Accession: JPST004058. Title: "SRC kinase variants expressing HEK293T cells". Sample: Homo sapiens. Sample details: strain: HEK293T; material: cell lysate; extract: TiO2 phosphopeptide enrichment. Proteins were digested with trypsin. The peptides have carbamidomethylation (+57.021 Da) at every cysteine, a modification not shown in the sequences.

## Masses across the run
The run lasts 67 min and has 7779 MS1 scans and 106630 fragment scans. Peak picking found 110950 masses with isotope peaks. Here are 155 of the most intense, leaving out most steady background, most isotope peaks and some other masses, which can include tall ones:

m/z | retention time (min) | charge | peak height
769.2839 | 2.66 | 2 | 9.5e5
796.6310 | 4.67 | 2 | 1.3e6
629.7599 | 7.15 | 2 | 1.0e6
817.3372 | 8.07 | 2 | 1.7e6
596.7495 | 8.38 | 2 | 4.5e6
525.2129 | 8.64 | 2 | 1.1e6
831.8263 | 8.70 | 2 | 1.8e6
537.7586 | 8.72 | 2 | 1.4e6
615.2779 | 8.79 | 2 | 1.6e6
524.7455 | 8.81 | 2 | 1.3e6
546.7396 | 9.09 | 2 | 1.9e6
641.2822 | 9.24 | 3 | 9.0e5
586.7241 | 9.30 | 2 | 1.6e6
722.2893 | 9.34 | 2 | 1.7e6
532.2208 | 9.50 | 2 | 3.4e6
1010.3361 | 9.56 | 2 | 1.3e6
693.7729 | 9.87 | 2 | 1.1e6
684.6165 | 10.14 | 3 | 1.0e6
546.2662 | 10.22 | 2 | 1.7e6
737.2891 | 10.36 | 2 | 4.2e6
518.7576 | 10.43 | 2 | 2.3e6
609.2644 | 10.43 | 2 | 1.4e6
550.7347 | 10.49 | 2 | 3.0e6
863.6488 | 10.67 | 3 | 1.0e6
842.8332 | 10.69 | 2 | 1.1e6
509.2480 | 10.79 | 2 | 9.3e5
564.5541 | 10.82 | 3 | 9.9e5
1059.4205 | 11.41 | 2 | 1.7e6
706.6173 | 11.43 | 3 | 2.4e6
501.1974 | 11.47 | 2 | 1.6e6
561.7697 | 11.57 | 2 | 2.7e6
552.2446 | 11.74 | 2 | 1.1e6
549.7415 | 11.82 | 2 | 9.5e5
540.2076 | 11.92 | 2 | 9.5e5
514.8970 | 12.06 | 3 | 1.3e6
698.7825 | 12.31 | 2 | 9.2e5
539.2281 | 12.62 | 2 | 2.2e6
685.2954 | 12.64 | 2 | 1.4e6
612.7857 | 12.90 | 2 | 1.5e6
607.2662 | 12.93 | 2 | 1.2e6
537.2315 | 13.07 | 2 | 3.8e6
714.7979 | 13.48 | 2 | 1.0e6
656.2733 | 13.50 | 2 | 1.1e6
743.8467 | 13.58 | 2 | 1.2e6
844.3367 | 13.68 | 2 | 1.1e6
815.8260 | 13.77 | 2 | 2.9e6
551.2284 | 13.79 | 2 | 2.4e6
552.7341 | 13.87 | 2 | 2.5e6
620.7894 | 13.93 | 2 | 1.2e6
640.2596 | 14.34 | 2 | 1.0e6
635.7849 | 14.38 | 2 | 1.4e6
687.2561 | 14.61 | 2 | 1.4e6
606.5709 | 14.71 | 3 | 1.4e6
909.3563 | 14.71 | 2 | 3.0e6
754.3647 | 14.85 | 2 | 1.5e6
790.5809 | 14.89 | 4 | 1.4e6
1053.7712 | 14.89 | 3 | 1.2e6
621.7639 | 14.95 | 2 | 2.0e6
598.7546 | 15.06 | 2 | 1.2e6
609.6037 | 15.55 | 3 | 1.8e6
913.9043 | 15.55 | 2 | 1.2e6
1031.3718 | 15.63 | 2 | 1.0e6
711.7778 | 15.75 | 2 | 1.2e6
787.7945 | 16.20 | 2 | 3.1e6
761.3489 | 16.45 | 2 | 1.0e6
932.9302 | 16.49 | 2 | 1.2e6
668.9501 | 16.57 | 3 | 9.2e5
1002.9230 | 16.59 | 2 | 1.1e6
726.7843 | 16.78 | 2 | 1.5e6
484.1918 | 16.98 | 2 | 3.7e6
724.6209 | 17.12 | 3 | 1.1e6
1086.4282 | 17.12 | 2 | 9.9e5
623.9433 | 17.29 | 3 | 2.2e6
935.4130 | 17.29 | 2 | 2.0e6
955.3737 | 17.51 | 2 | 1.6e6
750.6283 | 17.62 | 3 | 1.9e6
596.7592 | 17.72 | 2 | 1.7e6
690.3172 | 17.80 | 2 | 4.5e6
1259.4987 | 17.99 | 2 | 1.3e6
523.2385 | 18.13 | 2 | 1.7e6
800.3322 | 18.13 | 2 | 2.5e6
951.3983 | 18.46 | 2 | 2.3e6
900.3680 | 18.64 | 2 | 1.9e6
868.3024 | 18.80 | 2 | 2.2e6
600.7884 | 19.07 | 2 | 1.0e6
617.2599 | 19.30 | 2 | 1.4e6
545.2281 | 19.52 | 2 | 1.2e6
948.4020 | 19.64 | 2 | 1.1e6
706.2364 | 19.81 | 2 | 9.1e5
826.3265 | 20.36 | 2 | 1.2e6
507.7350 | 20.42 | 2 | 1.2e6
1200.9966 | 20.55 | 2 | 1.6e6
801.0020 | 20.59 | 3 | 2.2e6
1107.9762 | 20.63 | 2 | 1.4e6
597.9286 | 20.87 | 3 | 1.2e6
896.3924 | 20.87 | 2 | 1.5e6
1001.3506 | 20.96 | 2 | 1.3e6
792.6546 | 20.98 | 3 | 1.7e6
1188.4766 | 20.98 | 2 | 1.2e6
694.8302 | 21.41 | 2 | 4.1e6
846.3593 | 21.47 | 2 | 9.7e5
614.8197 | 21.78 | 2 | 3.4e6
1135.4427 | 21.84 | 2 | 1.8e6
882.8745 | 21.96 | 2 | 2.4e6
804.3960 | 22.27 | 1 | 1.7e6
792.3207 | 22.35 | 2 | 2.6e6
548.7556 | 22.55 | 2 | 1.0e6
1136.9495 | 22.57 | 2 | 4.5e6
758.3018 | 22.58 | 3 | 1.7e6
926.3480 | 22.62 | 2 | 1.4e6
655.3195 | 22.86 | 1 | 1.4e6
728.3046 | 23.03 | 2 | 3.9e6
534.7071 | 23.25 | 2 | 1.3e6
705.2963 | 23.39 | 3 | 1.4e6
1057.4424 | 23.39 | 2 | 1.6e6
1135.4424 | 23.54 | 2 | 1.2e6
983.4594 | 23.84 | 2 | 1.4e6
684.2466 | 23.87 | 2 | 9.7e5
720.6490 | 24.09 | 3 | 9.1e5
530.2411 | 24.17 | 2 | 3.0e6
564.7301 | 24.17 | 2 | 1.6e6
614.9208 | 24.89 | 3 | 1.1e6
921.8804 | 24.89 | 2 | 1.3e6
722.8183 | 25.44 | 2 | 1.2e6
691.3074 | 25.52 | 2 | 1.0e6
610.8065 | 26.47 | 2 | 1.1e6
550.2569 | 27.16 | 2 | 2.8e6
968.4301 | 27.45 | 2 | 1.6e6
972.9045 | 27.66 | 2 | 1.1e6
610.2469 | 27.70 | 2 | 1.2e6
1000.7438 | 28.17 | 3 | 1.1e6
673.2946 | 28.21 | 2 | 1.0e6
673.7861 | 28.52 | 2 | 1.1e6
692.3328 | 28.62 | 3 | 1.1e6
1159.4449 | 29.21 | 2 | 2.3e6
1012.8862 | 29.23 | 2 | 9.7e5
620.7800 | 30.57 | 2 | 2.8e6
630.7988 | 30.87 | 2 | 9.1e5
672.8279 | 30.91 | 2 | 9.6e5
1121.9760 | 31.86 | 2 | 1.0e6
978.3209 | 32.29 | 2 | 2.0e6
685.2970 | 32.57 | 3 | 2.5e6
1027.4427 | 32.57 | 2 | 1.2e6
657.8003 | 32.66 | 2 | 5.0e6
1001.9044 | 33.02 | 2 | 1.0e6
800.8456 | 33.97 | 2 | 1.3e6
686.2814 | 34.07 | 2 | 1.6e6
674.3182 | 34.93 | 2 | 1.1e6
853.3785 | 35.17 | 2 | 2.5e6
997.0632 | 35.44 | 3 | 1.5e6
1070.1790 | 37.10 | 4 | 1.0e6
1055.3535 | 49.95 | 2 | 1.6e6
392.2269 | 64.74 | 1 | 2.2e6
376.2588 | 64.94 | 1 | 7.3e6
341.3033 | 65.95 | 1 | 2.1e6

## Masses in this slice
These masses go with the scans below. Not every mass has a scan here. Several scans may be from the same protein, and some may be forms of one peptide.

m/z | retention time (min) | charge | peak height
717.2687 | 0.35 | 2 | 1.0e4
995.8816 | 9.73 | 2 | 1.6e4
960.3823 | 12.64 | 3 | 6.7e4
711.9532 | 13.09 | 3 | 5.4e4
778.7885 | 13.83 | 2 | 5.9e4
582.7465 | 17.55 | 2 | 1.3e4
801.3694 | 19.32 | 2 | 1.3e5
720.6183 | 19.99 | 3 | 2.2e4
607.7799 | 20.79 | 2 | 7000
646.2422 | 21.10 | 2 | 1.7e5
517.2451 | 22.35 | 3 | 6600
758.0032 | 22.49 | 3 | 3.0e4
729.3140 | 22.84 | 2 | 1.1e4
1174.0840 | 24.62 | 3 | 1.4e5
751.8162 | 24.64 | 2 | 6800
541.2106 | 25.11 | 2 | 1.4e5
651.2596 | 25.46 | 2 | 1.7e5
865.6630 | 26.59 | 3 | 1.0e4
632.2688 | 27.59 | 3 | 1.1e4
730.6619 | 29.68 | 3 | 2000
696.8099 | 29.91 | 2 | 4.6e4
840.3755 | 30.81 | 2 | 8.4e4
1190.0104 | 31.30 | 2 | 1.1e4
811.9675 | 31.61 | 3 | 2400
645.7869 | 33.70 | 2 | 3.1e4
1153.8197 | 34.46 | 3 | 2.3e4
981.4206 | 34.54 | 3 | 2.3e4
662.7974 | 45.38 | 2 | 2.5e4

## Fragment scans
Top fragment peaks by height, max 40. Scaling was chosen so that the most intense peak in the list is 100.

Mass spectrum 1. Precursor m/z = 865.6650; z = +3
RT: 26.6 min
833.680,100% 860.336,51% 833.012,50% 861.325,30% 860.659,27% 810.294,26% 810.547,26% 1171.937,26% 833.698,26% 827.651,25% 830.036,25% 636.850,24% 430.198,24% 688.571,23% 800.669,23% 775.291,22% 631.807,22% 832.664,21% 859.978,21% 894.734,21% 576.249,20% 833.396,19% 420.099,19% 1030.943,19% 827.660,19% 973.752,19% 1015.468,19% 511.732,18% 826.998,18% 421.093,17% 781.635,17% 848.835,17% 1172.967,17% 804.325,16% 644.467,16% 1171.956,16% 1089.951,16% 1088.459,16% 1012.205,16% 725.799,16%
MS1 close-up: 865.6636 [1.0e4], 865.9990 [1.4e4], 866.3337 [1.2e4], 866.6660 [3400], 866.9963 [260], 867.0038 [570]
Peak labels: none made
Proposed sequence: unknown

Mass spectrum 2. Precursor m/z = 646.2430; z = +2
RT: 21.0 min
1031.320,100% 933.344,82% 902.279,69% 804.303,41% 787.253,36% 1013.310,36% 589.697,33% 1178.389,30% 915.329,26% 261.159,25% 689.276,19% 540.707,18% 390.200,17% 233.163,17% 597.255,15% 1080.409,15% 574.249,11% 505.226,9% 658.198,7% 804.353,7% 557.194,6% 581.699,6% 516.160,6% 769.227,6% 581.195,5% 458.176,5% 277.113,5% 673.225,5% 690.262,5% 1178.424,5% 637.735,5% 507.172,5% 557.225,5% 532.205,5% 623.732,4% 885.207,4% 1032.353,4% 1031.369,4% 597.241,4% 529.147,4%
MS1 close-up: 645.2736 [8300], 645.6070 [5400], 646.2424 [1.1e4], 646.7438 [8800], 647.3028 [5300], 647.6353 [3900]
Peak labels:
557.194: y4
787.253: y6 +DD
1031.320: y8 +ED
516.160: y8++
1178.389: y9 +F
589.697: y9++
261.159: b2 +LF
390.200: b3 +E
505.226: b4 +D
902.279: b7 +DDS[+79.9663]
574.249: y5-H3PO4
689.276: y6-H3PO4
769.227: y6-H2O
933.344: y8-H3PO4
1013.310: y8-H2O
1080.409: y9-H3PO4
540.707: y9-H3PO4++
804.303: b7-H3PO4
233.163: a2
597.255: parent-H3PO4++
637.735: parent-NH3++
507.172: internal-FEDD
Proposed sequence: LFEDDDS[+79.9663]NEK
Est. probability: 0.99
Protein: 17S U2 SnRNP complex component HTATSF1 (HTATSF1, O43719)

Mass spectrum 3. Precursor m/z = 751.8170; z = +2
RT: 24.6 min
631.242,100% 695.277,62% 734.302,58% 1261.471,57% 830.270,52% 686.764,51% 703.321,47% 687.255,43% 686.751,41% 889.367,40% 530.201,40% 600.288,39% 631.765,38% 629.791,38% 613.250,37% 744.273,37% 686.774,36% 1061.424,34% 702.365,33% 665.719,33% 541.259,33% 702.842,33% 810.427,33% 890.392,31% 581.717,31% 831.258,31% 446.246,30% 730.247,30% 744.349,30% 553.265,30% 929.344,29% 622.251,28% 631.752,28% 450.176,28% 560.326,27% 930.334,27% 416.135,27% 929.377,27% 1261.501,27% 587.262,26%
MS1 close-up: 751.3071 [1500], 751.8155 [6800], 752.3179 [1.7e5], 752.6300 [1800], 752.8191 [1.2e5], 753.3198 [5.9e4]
Peak labels:
450.176: y3 +CDR
830.270: y5 +HY[+79.9663]
929.344: y6 +V
1261.471: y9 +GFQ
631.242: y9++
695.277: y10++ +Q
446.246: b4
810.427: b7 +QVH
622.251: y9-H2O++
686.764: y10-NH3++
Proposed sequence: IQGFQVHY[+79.9663]CDR
Est. probability: 0.99
Protein: Isoform 7 of Double-stranded RNA-binding protein Staufen homolog 2 (STAU2, Q9NUL3-7)

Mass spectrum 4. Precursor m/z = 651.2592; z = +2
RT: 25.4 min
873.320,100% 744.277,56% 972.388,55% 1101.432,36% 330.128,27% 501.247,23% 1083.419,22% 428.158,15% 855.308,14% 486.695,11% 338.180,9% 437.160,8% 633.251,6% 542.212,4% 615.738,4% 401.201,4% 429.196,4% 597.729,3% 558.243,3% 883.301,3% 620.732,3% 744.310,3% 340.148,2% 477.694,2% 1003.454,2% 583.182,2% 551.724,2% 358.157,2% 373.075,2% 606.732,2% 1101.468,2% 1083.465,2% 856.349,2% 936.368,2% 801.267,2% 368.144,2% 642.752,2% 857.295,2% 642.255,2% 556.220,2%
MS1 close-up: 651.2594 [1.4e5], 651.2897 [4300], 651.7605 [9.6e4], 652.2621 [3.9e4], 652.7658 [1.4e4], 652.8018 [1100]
Peak labels:
338.180: y2 +YR
501.247: y3 +Y
744.277: y4 +Y[+79.9663]
873.320: y5 +E
437.160: y5++
972.388: y6 +V
486.695: y6++
1101.432: y7 +E
615.738: y8++ +E
330.128: b3 +AEE
429.196: b4 +V
558.243: b5 +E
801.267: b6 +Y[+79.9663]
855.308: y5-H2O
428.158: y5-H2O++
477.694: y6-H2O++
1083.419: y7-H2O
542.212: y7-H2O++
606.732: y8-H2O++
401.201: a4
642.255: parent-H2O++
642.752: parent-NH3++
Proposed sequence: AEEVEY[+79.9663]YYR
Est. probability: 0.99
Protein: Kinesin light chain 2 (KLC2, Q9H0B6)

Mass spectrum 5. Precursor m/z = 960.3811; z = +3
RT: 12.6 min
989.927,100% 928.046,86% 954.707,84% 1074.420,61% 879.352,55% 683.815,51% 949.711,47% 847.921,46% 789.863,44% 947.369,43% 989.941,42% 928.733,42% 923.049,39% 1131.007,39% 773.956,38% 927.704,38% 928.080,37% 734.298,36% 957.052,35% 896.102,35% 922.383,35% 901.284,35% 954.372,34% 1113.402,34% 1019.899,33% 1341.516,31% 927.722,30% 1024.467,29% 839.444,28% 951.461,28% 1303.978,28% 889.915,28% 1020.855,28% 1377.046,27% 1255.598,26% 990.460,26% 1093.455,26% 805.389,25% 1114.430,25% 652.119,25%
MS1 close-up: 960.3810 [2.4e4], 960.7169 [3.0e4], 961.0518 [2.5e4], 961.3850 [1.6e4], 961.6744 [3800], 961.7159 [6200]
Peak labels:
839.444: y7
989.927: y17++
901.284: b8
1020.855: b18++
683.815: y12-H3PO4++
805.389: y14-H3PO4++
1074.420: b11-H3PO4
927.722: parent-H3PO4+++
954.372: parent-H2O+++
954.707: parent-NH3+++
Proposed sequence: KSDGACDS[+79.9663]PSSDKENS[+79.9663]SQIAQDHQK
Est. probability: 0.10
Alternative assignments: KSDGACDS[+79.9663]PSS[+79.9663]DKENSSQIAQDHQK (0.10); KSDGACDS[+79.9663]PSSDKENSS[+79.9663]QIAQDHQK (0.10); KSDGACDS[+79.9663]PS[+79.9663]SDKENSSQIAQDHQK (0.05)
The peaks do not settle the modification site.
Protein: Tyrosine-protein kinase BAZ1B (BAZ1B, Q9UIG0), if the peptide is right

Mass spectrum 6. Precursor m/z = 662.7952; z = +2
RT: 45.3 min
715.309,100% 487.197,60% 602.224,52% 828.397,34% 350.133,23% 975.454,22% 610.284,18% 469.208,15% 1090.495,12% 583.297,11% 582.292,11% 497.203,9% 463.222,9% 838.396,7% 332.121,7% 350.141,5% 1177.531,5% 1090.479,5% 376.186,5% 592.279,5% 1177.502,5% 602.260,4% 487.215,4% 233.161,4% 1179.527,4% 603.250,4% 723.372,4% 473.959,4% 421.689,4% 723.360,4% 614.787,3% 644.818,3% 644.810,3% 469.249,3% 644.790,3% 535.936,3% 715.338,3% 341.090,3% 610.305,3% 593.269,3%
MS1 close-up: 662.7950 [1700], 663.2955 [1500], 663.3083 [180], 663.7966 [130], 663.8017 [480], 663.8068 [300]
Peak labels:
487.197: y3 +PY[+79.9663]K
602.224: y4 +D
715.309: y5 +L
828.397: y6 +L
975.454: y7 +F
1090.479: y8 +D
1177.531: y9 +S
350.133: b3 +FSD
497.203: b4 +F
610.284: b5 +L
723.372: b6 +L
838.396: b7 +D
332.121: b3-H2O
592.279: b5-H2O
469.208: a4
582.292: a5
341.090: internal-PY[+79.9663]
376.186: internal-DFL
463.222: internal-SDFL
Proposed sequence: FSDFLLDPY[+79.9663]K
Est. probability: 0.99
Protein: Tyrosine-protein kinase BAZ1B (BAZ1B, Q9UIG0)

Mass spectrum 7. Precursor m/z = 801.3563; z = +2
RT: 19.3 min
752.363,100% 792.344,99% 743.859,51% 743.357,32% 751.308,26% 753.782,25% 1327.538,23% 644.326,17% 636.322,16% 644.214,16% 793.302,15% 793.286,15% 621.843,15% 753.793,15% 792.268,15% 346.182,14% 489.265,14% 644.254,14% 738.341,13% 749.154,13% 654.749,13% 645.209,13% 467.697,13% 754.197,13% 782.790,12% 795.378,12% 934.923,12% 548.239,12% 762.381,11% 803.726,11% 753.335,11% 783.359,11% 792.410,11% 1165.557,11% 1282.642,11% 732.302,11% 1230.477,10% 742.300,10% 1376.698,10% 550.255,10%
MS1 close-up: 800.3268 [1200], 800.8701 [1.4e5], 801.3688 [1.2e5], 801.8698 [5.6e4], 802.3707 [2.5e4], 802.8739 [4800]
Peak labels:
489.265: y5
732.302: b6
1327.538: b11
644.326: y12-H3PO4++
752.363: parent-H3PO4++
792.344: parent-H2O++
Proposed sequence: ESKEEETS[+79.9663]IDVAGK
Est. probability: 0.35
Alternative assignments: ESKEEET[+79.9663]SIDVAGK (0.25)
The peaks do not settle the modification site.
Protein: Monocarboxylate transporter 1 (SLC16A1, P53985), if the peptide is right

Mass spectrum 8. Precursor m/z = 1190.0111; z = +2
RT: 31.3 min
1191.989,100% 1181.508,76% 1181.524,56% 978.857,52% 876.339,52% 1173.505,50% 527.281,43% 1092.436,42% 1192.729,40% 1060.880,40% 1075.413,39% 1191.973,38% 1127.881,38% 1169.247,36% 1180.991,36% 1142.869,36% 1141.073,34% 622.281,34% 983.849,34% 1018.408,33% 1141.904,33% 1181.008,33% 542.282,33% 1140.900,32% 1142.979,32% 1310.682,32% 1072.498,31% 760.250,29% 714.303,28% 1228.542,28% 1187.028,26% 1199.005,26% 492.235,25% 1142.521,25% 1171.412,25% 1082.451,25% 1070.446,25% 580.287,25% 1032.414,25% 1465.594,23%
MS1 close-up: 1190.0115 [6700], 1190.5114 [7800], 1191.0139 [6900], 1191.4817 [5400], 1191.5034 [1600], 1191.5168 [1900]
Peak labels:
1465.594: y12
1072.498: b10
1181.008: parent-H2O++
1181.508: parent-NH3++
Proposed sequence: QITAQAWDGTTDYQVEETS[+79.9663]R
Est. probability: 0.20
Alternative assignments: QITAQAWDGTTDY[+79.9663]QVEETSR (0.20); QITAQAWDGTTDYQVEET[+79.9663]SR (0.10)
The peaks do not settle the modification site.
Protein: 17S U2 SnRNP complex component HTATSF1 (HTATSF1, O43719), if the peptide is right

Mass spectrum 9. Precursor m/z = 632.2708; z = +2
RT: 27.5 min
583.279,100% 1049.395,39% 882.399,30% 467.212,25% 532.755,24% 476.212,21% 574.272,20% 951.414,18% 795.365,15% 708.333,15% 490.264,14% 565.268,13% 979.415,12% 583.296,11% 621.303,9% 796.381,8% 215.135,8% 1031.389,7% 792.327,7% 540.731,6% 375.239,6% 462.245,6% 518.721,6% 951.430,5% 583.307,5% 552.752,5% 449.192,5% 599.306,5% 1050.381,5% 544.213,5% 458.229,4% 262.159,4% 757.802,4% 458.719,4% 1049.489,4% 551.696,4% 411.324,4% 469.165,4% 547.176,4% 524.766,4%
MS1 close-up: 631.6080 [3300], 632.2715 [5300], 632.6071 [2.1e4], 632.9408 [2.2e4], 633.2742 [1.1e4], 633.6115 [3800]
Peak labels:
375.239: y3 +LSR
490.264: y4 +D
621.303: y5 +M
708.333: y6 +S
795.365: y7 +S
882.399: y8 +S
1049.395: y9 +S[+79.9663]
469.165: b4
951.414: y9-H3PO4
1031.389: y9-H2O
476.212: y9-H3PO4++
532.755: y10-H3PO4++
458.229: b5-H3PO4
583.279: parent-H3PO4++
Proposed sequence: TLS[+79.9663]SSSMDLSR
Est. probability: 0.95
Protein: Kinesin light chain 2 (KLC2, Q9H0B6)

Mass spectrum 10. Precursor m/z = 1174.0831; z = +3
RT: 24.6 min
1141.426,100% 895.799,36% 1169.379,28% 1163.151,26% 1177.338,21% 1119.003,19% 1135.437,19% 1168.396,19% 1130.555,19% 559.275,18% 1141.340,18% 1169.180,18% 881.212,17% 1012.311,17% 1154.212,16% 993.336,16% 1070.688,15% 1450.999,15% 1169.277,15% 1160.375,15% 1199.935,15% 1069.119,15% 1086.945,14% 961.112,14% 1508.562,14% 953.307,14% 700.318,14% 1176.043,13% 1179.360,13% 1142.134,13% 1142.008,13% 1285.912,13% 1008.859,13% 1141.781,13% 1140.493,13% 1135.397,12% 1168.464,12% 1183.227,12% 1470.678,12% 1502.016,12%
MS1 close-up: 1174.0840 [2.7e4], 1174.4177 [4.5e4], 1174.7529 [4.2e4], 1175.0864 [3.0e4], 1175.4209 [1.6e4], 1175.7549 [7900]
Peak labels:
993.336: y7
1508.562: y11
895.799: y13++ +S[+79.9663]D
953.307: y14++ +D
1135.397: b18++
1199.935: b19++ +E
1450.999: b23++
1141.426: parent-H3PO4+++
1168.396: parent-NH3+++
Proposed sequence: VLDEEGS[+79.9663]EREFDEDS[+79.9663]DEKEEEEDTY[+79.9663]EK
Est. probability: 0.60
Protein: 17S U2 SnRNP complex component HTATSF1 (HTATSF1, O43719), if the peptide is right

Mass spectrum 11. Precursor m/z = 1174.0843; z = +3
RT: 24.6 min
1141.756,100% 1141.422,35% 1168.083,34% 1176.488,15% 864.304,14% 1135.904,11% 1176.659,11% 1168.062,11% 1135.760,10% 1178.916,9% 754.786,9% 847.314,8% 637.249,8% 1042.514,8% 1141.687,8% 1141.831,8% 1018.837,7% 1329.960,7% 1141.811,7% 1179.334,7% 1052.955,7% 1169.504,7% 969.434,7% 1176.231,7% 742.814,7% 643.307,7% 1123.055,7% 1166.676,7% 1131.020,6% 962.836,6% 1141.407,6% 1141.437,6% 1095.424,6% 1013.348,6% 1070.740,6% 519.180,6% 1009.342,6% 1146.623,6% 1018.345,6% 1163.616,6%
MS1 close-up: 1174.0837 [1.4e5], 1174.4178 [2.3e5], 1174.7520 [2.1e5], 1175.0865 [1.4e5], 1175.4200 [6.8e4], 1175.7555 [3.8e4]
Peak labels:
519.180: y3 +Y[+79.9663]EK
864.304: y6 +EDT
754.786: y11++
1095.424: b9
1141.422: parent-H3PO4+++
1168.083: parent-H2O+++
1141.756: parent-H3PO4+++ iso1
Proposed sequence: VLDEEGS[+79.9663]EREFDEDS[+79.9663]DEKEEEEDTY[+79.9663]EK
Est. probability: 0.40
Protein: 17S U2 SnRNP complex component HTATSF1 (HTATSF1, O43719), if the peptide is right

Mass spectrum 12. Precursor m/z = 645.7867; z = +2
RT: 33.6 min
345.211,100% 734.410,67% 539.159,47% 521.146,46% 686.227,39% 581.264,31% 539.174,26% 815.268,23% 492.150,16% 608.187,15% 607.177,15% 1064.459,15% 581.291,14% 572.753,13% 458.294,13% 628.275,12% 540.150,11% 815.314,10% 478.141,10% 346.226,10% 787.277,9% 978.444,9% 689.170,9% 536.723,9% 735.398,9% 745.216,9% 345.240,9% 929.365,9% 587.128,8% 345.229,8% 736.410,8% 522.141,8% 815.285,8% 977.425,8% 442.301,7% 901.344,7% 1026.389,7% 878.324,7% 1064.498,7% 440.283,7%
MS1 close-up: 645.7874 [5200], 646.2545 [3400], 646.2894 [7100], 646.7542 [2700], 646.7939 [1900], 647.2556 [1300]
Peak labels:
345.211: y3 +PTK
458.294: y4 +I
734.410: y6 +FE
977.425: y7 +Y[+79.9663]
1064.459: y8 +S
581.264: y9++ +P
440.283: y4-H2O
572.753: y9-NH3++
539.159: b4-H2O
686.227: b5-H2O
815.268: b6-H2O
607.177: internal-SY[+79.9663]FE
Proposed sequence: EPSY[+79.9663]FEIPTK
Est. probability: 0.99
Protein: Centrosomal protein of 170 kDa (CEP170, Q5SW79) (or a close relative)

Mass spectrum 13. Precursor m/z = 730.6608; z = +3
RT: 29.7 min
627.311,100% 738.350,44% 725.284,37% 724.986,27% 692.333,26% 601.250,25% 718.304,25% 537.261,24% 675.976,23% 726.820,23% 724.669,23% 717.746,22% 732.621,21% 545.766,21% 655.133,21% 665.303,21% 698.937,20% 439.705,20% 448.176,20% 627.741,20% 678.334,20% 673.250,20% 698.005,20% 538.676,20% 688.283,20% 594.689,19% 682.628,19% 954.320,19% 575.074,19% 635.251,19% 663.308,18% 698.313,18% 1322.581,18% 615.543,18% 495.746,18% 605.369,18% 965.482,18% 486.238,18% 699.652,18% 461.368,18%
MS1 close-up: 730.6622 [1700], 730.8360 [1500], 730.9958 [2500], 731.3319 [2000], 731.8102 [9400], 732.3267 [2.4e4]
Peak labels: none made
Proposed sequence: none found

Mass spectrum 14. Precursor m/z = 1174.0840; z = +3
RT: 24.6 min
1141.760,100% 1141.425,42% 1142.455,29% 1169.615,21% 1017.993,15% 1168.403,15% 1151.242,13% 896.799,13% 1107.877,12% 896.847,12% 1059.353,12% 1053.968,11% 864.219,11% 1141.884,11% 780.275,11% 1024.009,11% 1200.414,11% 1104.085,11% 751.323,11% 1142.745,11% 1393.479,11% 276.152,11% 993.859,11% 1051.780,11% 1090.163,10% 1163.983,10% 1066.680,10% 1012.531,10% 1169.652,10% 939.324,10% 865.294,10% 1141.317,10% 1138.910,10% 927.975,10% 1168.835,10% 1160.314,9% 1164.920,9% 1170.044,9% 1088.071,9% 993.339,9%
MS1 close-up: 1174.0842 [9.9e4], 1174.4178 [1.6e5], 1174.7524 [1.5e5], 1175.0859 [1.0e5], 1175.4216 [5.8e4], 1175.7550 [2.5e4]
Peak labels: none made
Proposed sequence: no reliable match

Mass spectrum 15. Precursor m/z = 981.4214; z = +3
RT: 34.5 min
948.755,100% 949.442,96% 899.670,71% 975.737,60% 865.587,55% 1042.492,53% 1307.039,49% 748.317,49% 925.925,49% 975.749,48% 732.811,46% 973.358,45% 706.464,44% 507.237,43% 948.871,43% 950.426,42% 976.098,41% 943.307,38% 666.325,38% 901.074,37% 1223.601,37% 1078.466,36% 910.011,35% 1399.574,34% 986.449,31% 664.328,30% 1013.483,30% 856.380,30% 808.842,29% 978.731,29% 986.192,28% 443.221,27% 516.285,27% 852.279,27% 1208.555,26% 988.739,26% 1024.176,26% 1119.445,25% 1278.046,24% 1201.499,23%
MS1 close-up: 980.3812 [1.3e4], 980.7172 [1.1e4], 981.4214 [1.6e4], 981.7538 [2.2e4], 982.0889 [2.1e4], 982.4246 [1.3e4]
Peak labels:
664.328: y6
1013.483: y9 +PHD
507.237: y9++
1223.601: y11 +PI
1399.574: y24++
443.221: b5
748.317: b13++
948.755: parent-H3PO4+++
975.749: parent-NH3+++
Proposed sequence: SGGLQT[+79.9663]PECLSREGS[+79.9663]PIPHDPEFGSK
Est. probability: 0.45
Alternative assignments: SGGLQTPECLS[+79.9663]REGS[+79.9663]PIPHDPEFGSK (0.05); SGGLQT[+79.9663]PECLS[+79.9663]REGSPIPHDPEFGSK (0.05)
The peaks do not settle the modification site.
Protein: Forkhead box protein K1 (FOXK1, P85037), if the peptide is right

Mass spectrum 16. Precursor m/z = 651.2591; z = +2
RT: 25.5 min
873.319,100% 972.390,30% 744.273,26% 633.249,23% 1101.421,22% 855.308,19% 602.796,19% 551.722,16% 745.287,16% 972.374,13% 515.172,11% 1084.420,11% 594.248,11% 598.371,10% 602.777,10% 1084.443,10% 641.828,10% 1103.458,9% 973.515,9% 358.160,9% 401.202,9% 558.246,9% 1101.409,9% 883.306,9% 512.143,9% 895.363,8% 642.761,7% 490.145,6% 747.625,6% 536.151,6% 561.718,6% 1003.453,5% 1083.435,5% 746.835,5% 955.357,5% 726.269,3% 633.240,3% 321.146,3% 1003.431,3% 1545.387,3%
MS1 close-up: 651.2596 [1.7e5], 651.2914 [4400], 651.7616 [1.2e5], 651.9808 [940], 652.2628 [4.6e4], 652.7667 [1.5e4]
The same precursor as scan 4 and at about the same time. A modification may sit on another residue here, which would move the fragments between the two sites. Shared peaks include that scan's b5, y4, y5, y6 and y7.
Peak labels:
744.273: y4
873.319: y5 +E
972.390: y6 +V
1101.421: y7 +E
558.246: b5
726.269: y4-H2O
855.308: y5-H2O
955.357: y6-NH3
1083.435: y7-H2O
1084.420: y7-NH3
358.160: internal-EEV
Proposed sequence: AEEVEYY[+79.9663]YR
Est. probability: 0.55
Alternative assignments: AEEVEY[+79.9663]YYR (0.25); AEEVEYYY[+79.9663]R (0.20)
The peaks do not settle the modification site.
Protein: Kinesin light chain 2 (KLC2, Q9H0B6)

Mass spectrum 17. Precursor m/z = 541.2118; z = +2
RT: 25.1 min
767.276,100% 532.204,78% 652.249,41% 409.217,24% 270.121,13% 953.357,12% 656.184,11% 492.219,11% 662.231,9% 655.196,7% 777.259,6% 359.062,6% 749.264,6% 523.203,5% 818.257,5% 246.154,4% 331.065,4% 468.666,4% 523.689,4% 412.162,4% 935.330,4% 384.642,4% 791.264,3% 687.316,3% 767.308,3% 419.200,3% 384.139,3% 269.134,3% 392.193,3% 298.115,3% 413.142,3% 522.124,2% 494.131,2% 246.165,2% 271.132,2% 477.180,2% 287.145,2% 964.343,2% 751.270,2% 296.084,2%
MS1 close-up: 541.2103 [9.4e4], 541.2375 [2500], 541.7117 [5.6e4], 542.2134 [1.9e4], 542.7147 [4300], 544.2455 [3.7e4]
Peak labels:
246.154: y2 +AR
409.217: y3 +Y
652.249: y4 +Y[+79.9663]
767.276: y5 +D
384.139: y5++
953.357: y6 +W
477.180: y6++
392.193: y3-NH3
749.264: y5-H2O
935.330: y6-H2O
468.666: y6-NH3++
298.115: b2-NH3
412.162: b3-H2O
413.142: b3-NH3
655.196: b4-H2O
656.184: b4-NH3
818.257: b5-H2O
287.145: a2
492.219: parent-H3PO4++
532.204: parent-H2O++
359.062: internal-DY[+79.9663]
522.124: internal-DY[+79.9663]Y
Proposed sequence: QWDY[+79.9663]YAR
Est. probability: 0.99
Protein: Pre-mRNA 3'-end-processing factor FIP1 (FIP1L1, Q6UN15)

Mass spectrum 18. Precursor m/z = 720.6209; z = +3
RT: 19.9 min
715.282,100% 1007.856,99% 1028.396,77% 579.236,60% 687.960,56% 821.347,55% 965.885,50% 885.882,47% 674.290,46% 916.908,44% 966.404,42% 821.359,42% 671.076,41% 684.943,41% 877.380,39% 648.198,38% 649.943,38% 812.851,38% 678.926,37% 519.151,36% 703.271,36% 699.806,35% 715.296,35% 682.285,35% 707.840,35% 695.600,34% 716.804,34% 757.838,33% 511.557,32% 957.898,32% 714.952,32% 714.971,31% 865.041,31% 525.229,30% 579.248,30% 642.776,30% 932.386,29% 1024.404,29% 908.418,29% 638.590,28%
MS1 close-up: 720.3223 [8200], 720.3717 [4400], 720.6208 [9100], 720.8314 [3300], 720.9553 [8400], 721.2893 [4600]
Peak labels:
579.236: y9++
699.806: y12++ +GLA
821.359: y14++ +EN
885.882: y15++ +E
965.885: y16++ +C
519.151: b4
648.198: b5 +E
707.840: y13-H3PO4++
812.851: y14-NH3++
916.908: y16-H3PO4++
687.960: parent-H3PO4+++
714.952: parent-NH3+++
Proposed sequence: NDCEENGLAKES[+79.9663]EDDLNK
Est. probability: 0.90
Protein: 17S U2 SnRNP complex component HTATSF1 (HTATSF1, O43719)

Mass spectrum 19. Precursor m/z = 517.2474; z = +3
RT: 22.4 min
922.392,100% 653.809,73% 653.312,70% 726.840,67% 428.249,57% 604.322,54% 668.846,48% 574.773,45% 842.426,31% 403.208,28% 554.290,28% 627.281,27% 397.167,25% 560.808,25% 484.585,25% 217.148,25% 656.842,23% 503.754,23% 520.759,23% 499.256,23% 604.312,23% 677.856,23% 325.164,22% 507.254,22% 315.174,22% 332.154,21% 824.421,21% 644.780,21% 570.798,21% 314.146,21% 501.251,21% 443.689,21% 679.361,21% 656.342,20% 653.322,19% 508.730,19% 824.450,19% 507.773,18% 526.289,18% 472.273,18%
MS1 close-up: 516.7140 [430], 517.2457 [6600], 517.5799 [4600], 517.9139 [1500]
Peak labels:
332.154: y5++
653.312: y11++
501.251: b4
604.312: y11-H3PO4++
644.780: y11-NH3++
484.585: parent-H3PO4+++
653.809: y11++ iso1
Proposed sequence: MLQQSDALHS[+79.9663]ALR
Est. probability: 0.30
Alternative assignments: PY[+79.9663]LRSVQNHNNK (0.10)
The evidence is split between these peptides.
Protein: BPI fold-containing family B member 4 (BPIFB4, P59827), if the peptide is right

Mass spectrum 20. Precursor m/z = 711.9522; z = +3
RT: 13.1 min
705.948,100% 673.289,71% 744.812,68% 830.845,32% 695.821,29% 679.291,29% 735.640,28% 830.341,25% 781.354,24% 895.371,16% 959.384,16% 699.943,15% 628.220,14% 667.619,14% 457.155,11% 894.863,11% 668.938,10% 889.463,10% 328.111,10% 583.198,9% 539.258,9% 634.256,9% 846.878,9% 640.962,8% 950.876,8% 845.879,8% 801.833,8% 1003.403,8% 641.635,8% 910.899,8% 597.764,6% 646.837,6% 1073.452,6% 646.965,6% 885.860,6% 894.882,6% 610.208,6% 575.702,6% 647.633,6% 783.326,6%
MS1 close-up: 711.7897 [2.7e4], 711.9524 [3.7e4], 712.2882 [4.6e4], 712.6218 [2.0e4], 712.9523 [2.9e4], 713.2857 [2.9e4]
Peak labels:
539.258: y4
783.326: y6 +ED
744.812: y12++
801.833: y13++ +N
830.341: y14++ +G
894.863: y15++ +E
959.384: y16++ +E
668.938: y17+++ +S
597.764: y10-H3PO4++
695.821: y12-H3PO4++
781.354: y14-H3PO4++
845.879: y15-H3PO4++
885.860: y15-H2O++
950.876: y16-NH3++
328.111: b3-H2O
457.155: b4-H2O
628.220: b6-H2O
679.291: parent-H3PO4+++
705.948: parent-H2O+++
830.845: y14++ iso1
895.371: y15++ iso1
Proposed sequence: ESEEGNPVRGS[+79.9663]EEDS[+79.9663]PKK
Est. probability: 0.90
Protein: 17S U2 SnRNP complex component HTATSF1 (HTATSF1, O43719)

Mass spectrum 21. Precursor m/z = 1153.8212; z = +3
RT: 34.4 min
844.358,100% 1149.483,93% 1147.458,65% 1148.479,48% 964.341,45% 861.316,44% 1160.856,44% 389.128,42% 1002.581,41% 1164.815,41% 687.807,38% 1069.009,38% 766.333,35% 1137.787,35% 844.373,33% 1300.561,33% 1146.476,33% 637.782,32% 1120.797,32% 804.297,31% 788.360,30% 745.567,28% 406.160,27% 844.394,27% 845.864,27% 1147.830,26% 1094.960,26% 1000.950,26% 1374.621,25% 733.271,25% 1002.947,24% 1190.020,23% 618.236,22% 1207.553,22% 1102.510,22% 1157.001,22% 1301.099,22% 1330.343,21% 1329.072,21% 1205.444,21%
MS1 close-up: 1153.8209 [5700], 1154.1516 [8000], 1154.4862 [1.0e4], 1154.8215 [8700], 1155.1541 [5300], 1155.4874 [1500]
Peak labels:
1374.621: y10
687.807: y10++
844.373: y13++ +PTD
1000.950: y16++ +GQQ
389.128: b4
618.236: b6 +QT
733.271: b7 +D
804.297: b8 +A
861.316: b9 +G
1149.483: y19-H2O++
1147.830: parent-H2O+++
Proposed sequence: DGDTQTDAGGEPDSLGQQPTDTPY[+79.9663]EWDLDKK
Est. probability: 0.85
Protein: 17S U2 SnRNP complex component HTATSF1 (HTATSF1, O43719)

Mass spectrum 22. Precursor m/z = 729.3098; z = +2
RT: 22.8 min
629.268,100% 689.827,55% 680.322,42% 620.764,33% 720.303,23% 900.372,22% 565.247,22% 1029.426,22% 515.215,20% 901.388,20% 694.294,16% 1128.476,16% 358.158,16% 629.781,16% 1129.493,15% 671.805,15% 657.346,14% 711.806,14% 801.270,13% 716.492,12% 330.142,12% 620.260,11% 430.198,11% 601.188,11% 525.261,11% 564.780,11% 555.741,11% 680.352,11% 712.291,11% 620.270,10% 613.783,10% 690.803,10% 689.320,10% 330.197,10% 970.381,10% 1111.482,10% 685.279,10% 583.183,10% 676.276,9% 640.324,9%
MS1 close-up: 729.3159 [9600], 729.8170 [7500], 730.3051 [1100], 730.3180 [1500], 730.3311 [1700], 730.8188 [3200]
Against scan 4, the neutral mass is about 156.10 Da heavier. Shared peaks include scan 4's b6. Shifted by that mass, divided by the ion's charge: scan 4's y3 to 657.346 (y4 here), y4 to 900.372 (y5 here), y5 to 1029.426 (y6 here), y5++ to 515.215 (y6++ here), y6 to 1128.476 (y7 here).
Peak labels:
657.346: y4
900.372: y5 +Y[+79.9663]
1029.426: y6 +E
515.215: y6++
1128.476: y7 +V
629.268: y8++ +E
801.270: b6
640.324: y4-NH3
1111.482: y7-NH3
555.741: y7-H2O++
620.260: y8-H2O++
620.764: y8-NH3++
685.279: y9-NH3++
680.322: parent-H3PO4++
720.303: parent-H2O++
358.158: internal-EEV
601.188: internal-EVEY[+79.9663]
Proposed sequence: AEEVEY[+79.9663]YYRR
Est. probability: 0.98
Protein: Kinesin light chain 2 (KLC2, Q9H0B6)

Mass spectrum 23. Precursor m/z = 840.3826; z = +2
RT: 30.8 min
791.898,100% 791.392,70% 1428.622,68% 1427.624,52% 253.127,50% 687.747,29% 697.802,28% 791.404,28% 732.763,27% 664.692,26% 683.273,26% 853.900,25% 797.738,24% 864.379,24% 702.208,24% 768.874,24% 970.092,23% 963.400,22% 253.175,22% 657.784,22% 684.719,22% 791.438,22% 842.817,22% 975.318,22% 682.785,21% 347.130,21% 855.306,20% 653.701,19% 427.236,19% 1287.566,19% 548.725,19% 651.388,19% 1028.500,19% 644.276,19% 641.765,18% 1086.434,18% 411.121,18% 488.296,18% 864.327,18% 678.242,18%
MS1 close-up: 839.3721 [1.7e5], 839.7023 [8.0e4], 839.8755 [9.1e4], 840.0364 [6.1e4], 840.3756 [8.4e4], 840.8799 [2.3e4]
Peak labels:
253.127: y2 +PH
651.388: y6
855.306: b7
657.784: b12++
1427.624: b13 +I
791.392: parent-H3PO4++
791.898: parent-H3PO4++ iso1
1428.622: b13 iso1
Proposed sequence: KDSLES[+79.9663]DSSTAIIPH
Est. probability: 0.20
Alternative assignments: KDS[+79.9663]LESDSSTAIIPH (0.15)
The peaks do not settle the modification site.
Protein: Suppressor of fused homolog (SUFU, Q9UMX1), if the peptide is right

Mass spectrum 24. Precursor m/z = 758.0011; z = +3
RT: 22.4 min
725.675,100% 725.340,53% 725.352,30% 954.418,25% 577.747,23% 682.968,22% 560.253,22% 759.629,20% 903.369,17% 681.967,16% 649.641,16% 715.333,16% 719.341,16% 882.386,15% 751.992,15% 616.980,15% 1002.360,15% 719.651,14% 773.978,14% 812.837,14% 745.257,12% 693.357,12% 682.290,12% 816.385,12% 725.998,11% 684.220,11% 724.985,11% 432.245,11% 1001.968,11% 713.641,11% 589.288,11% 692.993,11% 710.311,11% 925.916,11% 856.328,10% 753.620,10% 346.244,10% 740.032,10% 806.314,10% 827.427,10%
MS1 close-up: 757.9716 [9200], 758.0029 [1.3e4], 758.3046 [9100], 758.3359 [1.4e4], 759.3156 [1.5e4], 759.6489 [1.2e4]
Peak labels:
432.245: y4
577.747: y10++
681.967: y18+++
725.340: parent-H3PO4+++
751.992: parent-H2O+++
725.675: parent-H3PO4+++ iso1
Proposed sequence: VEHGSGLTRT[+79.9663]PSS[+79.9663]EEISPTK
Est. probability: 0.10
Alternative assignments: VEHGS[+79.9663]GLTRTPSS[+79.9663]EEISPTK (0.05); VEHGSGLTRT[+79.9663]PS[+79.9663]SEEISPTK (0.05); VEHGS[+79.9663]GLTRT[+79.9663]PSSEEISPTK (0.05)
The peaks do not settle the modification site.
Protein: RalA-binding protein 1 (RALBP1, Q15311), if the peptide is right

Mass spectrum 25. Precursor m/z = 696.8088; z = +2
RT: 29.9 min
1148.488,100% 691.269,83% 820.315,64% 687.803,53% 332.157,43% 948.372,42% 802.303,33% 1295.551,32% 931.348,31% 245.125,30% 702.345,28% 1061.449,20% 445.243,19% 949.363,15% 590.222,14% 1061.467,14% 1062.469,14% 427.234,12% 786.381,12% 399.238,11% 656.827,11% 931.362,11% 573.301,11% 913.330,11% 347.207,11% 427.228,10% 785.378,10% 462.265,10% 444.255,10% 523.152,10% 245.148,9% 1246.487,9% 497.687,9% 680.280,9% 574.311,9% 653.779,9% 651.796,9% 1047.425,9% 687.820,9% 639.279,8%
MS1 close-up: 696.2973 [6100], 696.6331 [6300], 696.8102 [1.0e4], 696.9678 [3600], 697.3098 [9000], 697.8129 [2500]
Peak labels:
590.222: y4
691.269: y5 +T
820.315: y6 +E
948.372: y7 +Q
1061.449: y8 +L
1148.488: y9 +S
1295.551: y10 +F
245.125: b2 +PF
332.157: b3 +S
445.243: b4 +L
573.301: b5 +Q
702.345: b6 +E
1246.487: b10
802.303: y6-H2O
931.348: y7-NH3
639.279: y10-H2O++
427.234: b4-H2O
785.378: b7-H2O
786.381: b7-NH3
687.803: parent-H2O++
Proposed sequence: PFSLQETY[+79.9663]EAK
Est. probability: 0.99
Protein: Septin-11 (SEPTIN11, Q9NVA2) (or a close relative)

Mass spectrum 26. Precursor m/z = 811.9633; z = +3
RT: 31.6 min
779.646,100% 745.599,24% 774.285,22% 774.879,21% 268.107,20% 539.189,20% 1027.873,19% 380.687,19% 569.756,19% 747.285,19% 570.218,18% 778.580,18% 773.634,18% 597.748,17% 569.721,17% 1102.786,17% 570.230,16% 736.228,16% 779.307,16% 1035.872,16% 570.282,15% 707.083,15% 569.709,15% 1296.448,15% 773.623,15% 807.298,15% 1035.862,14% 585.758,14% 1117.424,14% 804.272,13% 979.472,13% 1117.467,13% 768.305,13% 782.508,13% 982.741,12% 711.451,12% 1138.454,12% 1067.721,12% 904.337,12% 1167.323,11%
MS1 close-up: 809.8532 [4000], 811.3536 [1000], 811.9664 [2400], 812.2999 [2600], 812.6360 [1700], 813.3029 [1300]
Peak labels:
1138.454: y9
569.721: y9++
1035.872: y16++
1117.424: y17++ +Y
774.285: y18+++ +S
1296.448: b10
779.307: parent-H3PO4+++
570.218: y9++ iso1
Proposed sequence: [+42.0106]-ASYFDEHDCEPSDPEQET[+79.9663]R
Est. probability: 0.40
Alternative assignments: [+42.0106]-ASYFDEHDCEPS[+79.9663]DPEQETR (0.20)
The peaks do not settle the modification site.
Protein: E3 ubiquitin-protein ligase RNF181 (RNF181, Q9P0P0), if the peptide is right

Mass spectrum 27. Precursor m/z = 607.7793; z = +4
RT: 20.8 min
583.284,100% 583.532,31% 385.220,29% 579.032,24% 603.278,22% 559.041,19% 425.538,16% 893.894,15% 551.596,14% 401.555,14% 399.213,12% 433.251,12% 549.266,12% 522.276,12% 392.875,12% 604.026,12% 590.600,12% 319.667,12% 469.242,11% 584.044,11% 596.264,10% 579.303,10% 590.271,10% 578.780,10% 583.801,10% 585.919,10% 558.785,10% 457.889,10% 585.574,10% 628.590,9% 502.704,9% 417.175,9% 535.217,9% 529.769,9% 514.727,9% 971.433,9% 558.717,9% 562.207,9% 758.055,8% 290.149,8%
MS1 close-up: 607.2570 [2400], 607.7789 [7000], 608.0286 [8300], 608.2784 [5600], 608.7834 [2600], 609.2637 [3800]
Peak labels:
385.220: b3 +RVE
522.276: b4 +H
579.303: b5 +G
290.149: b5++
469.242: b9++
425.538: b11+++ +RT[+79.9663]
457.889: b12+++ +P
893.894: b16-NH3++
583.284: parent-H3PO4++++
603.278: parent-H2O++++
583.532: parent-H3PO4++++ iso1
Proposed sequence: RVEHGSGLTRT[+79.9663]PSSEEIS[+79.9663]PTK
Est. probability: 0.20
Alternative assignments: RVEHGSGLTRTPSSEEIS[+79.9663]PT[+79.9663]K (0.20); RVEHGSGLTRTPSS[+79.9663]EEIS[+79.9663]PTK (0.10); RVEHGSGLTRTPS[+79.9663]SEEIS[+79.9663]PTK (0.10)
The peaks do not settle the modification site.
Protein: RalA-binding protein 1 (RALBP1, Q15311), if the peptide is right

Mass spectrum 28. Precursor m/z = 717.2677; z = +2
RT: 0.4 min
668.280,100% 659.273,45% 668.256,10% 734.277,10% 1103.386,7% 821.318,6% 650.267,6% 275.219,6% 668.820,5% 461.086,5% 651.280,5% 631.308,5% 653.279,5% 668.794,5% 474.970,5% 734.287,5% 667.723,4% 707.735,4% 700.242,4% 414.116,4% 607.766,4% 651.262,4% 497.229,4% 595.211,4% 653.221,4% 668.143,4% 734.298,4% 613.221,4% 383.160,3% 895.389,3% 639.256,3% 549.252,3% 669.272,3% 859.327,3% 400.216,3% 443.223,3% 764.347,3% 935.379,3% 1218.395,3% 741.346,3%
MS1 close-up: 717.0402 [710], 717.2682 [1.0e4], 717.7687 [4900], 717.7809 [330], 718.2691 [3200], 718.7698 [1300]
Peak labels:
613.221: y5
700.242: y6 +S
1103.386: y10
1218.395: y11 +D
653.221: y12++ +S
734.277: b7
821.318: b8 +S
595.211: y5-H2O
668.280: parent-H3PO4++
Proposed sequence: KSDGACDSPSS[+79.9663]DK
Est. probability: 0.50
Alternative assignments: KSDGACDSPS[+79.9663]SDK (0.35)
The peaks do not settle the modification site.
Protein: Tyrosine-protein kinase BAZ1B (BAZ1B, Q9UIG0)

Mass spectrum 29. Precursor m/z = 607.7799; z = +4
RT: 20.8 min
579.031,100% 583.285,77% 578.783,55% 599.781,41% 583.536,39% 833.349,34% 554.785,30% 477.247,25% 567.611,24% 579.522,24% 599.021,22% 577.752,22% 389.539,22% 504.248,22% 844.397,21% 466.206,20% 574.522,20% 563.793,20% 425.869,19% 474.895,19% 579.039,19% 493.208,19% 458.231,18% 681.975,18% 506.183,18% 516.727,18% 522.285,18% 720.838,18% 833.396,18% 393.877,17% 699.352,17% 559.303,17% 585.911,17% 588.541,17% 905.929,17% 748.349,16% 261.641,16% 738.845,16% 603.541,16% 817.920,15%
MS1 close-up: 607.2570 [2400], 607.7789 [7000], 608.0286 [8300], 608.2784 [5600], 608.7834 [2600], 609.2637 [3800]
Peak labels:
577.752: y10++
681.975: y18+++
522.285: b4
261.641: b4++
720.838: b13-H2O++
583.285: parent-H3PO4++++
583.536: parent-H3PO4++++ iso1
Proposed sequence: RVEHGSGLTRT[+79.9663]PSSEEIS[+79.9663]PTK
Est. probability: 0.15
Alternative assignments: RVEHGSGLTRTPSSEEIS[+79.9663]PT[+79.9663]K (0.10); RVEHGS[+79.9663]GLTRTPSSEEIS[+79.9663]PTK (0.05)
The peaks do not settle the modification site.
Protein: RalA-binding protein 1 (RALBP1, Q15311), if the peptide is right

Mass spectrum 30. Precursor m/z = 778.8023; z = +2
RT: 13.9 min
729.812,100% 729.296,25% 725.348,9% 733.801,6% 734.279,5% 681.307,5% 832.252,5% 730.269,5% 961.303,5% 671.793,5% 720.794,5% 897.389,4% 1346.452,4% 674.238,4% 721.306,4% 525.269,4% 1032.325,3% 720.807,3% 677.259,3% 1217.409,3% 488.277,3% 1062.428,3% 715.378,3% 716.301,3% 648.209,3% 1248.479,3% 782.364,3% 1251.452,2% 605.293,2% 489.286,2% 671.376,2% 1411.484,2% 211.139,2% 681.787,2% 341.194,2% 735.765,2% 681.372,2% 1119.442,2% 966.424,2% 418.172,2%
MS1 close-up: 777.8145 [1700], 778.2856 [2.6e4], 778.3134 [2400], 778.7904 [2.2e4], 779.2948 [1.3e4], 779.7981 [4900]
Peak labels:
832.252: y7
961.303: y8 +E
1032.325: y9 +A
1217.409: y11 +GQ
1346.452: y12 +E
730.269: y13++ +L
525.269: b5
725.348: b7 +AE
782.364: b8 +G
897.389: b9 +D
418.172: y3-H2O
677.259: y6-H3PO4
734.279: y7-H3PO4
1062.428: y10-H3PO4
1119.442: y11-H3PO4
1248.479: y12-H3PO4
966.424: b10-H3PO4
729.812: parent-H3PO4++
Proposed sequence: PLEGQAEGDS[+79.9663]GECK
Est. probability: 0.99
Protein: Nuclear pore complex protein Nup50 (NUP50, Q9UKX7)

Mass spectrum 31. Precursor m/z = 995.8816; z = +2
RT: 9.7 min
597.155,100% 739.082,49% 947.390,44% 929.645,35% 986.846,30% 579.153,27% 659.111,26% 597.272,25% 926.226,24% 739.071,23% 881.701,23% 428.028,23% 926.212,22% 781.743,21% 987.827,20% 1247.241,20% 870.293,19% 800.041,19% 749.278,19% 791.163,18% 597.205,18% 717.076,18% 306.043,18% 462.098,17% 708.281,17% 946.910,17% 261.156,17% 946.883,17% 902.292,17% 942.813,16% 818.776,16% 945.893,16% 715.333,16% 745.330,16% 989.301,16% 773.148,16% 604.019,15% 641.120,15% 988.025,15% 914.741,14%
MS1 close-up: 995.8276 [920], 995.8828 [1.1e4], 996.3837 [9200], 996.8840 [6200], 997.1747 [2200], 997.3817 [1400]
Peak labels:
261.156: y2 +NK
715.333: b6
946.883: parent-H3PO4++
Proposed sequence: RSDVQEES[+79.9663]EGSDTDDNK
Est. probability: 0.30
Alternative assignments: RSDVQEESEGS[+79.9663]DTDDNK (0.20); RSDVQEESEGSDT[+79.9663]DDNK (0.10)
The peaks do not settle the modification site.
Protein: Tyrosine-protein kinase BAZ1B (BAZ1B, Q9UIG0), if the peptide is right

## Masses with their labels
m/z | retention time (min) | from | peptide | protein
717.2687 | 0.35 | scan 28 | KSDGACDSPSS[+79.9663]DK (site uncertain) | BAZ1B
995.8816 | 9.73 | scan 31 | RSDVQEES[+79.9663]EGSDTDDNK (only a guess) | BAZ1B, if the peptide is right
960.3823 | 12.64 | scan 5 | KSDGACDS[+79.9663]PSSDKENS[+79.9663]SQIAQDHQK (only a guess) | BAZ1B, if the peptide is right
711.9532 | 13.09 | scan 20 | ESEEGNPVRGS[+79.9663]EEDS[+79.9663]PKK | HTATSF1
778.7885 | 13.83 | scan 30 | PLEGQAEGDS[+79.9663]GECK | NUP50
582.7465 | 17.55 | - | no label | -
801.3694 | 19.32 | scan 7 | ESKEEETS[+79.9663]IDVAGK (only a guess) | SLC16A1, if the peptide is right
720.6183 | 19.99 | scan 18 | NDCEENGLAKES[+79.9663]EDDLNK | HTATSF1
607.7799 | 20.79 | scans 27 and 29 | RVEHGSGLTRT[+79.9663]PSSEEIS[+79.9663]PTK (only a guess) | RALBP1, if the peptide is right
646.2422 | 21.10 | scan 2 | LFEDDDS[+79.9663]NEK | HTATSF1
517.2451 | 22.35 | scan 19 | MLQQSDALHS[+79.9663]ALR (only a guess) | BPIFB4, if the peptide is right
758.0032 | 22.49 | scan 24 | VEHGSGLTRT[+79.9663]PSS[+79.9663]EEISPTK (only a guess) | RALBP1, if the peptide is right
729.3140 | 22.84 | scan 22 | AEEVEY[+79.9663]YYRR | KLC2
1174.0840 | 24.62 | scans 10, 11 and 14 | VLDEEGS[+79.9663]EREFDEDS[+79.9663]DEKEEEEDTY[+79.9663]EK (uncertain) | HTATSF1, if the peptide is right
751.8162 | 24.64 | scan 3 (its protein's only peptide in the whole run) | IQGFQVHY[+79.9663]CDR | STAU2 (rests on one peptide)
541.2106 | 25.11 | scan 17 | QWDY[+79.9663]YAR | FIP1L1
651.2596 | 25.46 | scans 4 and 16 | AEEVEY[+79.9663]YYR | KLC2
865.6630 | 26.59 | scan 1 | no label | -
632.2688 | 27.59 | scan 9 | TLS[+79.9663]SSSMDLSR | KLC2
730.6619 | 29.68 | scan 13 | no label | -
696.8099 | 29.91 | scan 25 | PFSLQETY[+79.9663]EAK | SEPTIN11 (or a close relative)
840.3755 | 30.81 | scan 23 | KDSLES[+79.9663]DSSTAIIPH (only a guess) | SUFU, if the peptide is right
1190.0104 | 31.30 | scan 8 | QITAQAWDGTTDYQVEETS[+79.9663]R (only a guess) | HTATSF1, if the peptide is right
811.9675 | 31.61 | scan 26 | [+42.0106]-ASYFDEHDCEPSDPEQET[+79.9663]R (only a guess) | RNF181, if the peptide is right
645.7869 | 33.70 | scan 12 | EPSY[+79.9663]FEIPTK | CEP170 (or a close relative)
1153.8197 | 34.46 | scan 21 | DGDTQTDAGGEPDSLGQQPTDTPY[+79.9663]EWDLDKK | HTATSF1
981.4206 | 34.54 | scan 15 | SGGLQT[+79.9663]PECLSREGS[+79.9663]PIPHDPEFGSK (only a guess) | FOXK1, if the peptide is right
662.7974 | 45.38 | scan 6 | FSDFLLDPY[+79.9663]K | BAZ1B

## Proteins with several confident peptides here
- Scans 2, 18, 20 and 21: 4 peptides of 17S U2 SnRNP complex component HTATSF1 (HTATSF1, O43719). These scans cover residues 27-57, 484-501, 510-527 and 696-705 of its 755 residues. Scans 8, 10 and 11 may belong here too.
- Scans 4, 9, 16 and 22: 3 peptides of Kinesin light chain 2 (KLC2, Q9H0B6). These scans cover residues 340-349 and 606-616 of its 622 residues.
- Scans 6 and 28: 2 peptides of Tyrosine-protein kinase BAZ1B (BAZ1B, Q9UIG0). These scans cover residues 151-163 and 288-297 of its 1483 residues. Scans 5 and 31 may belong here too.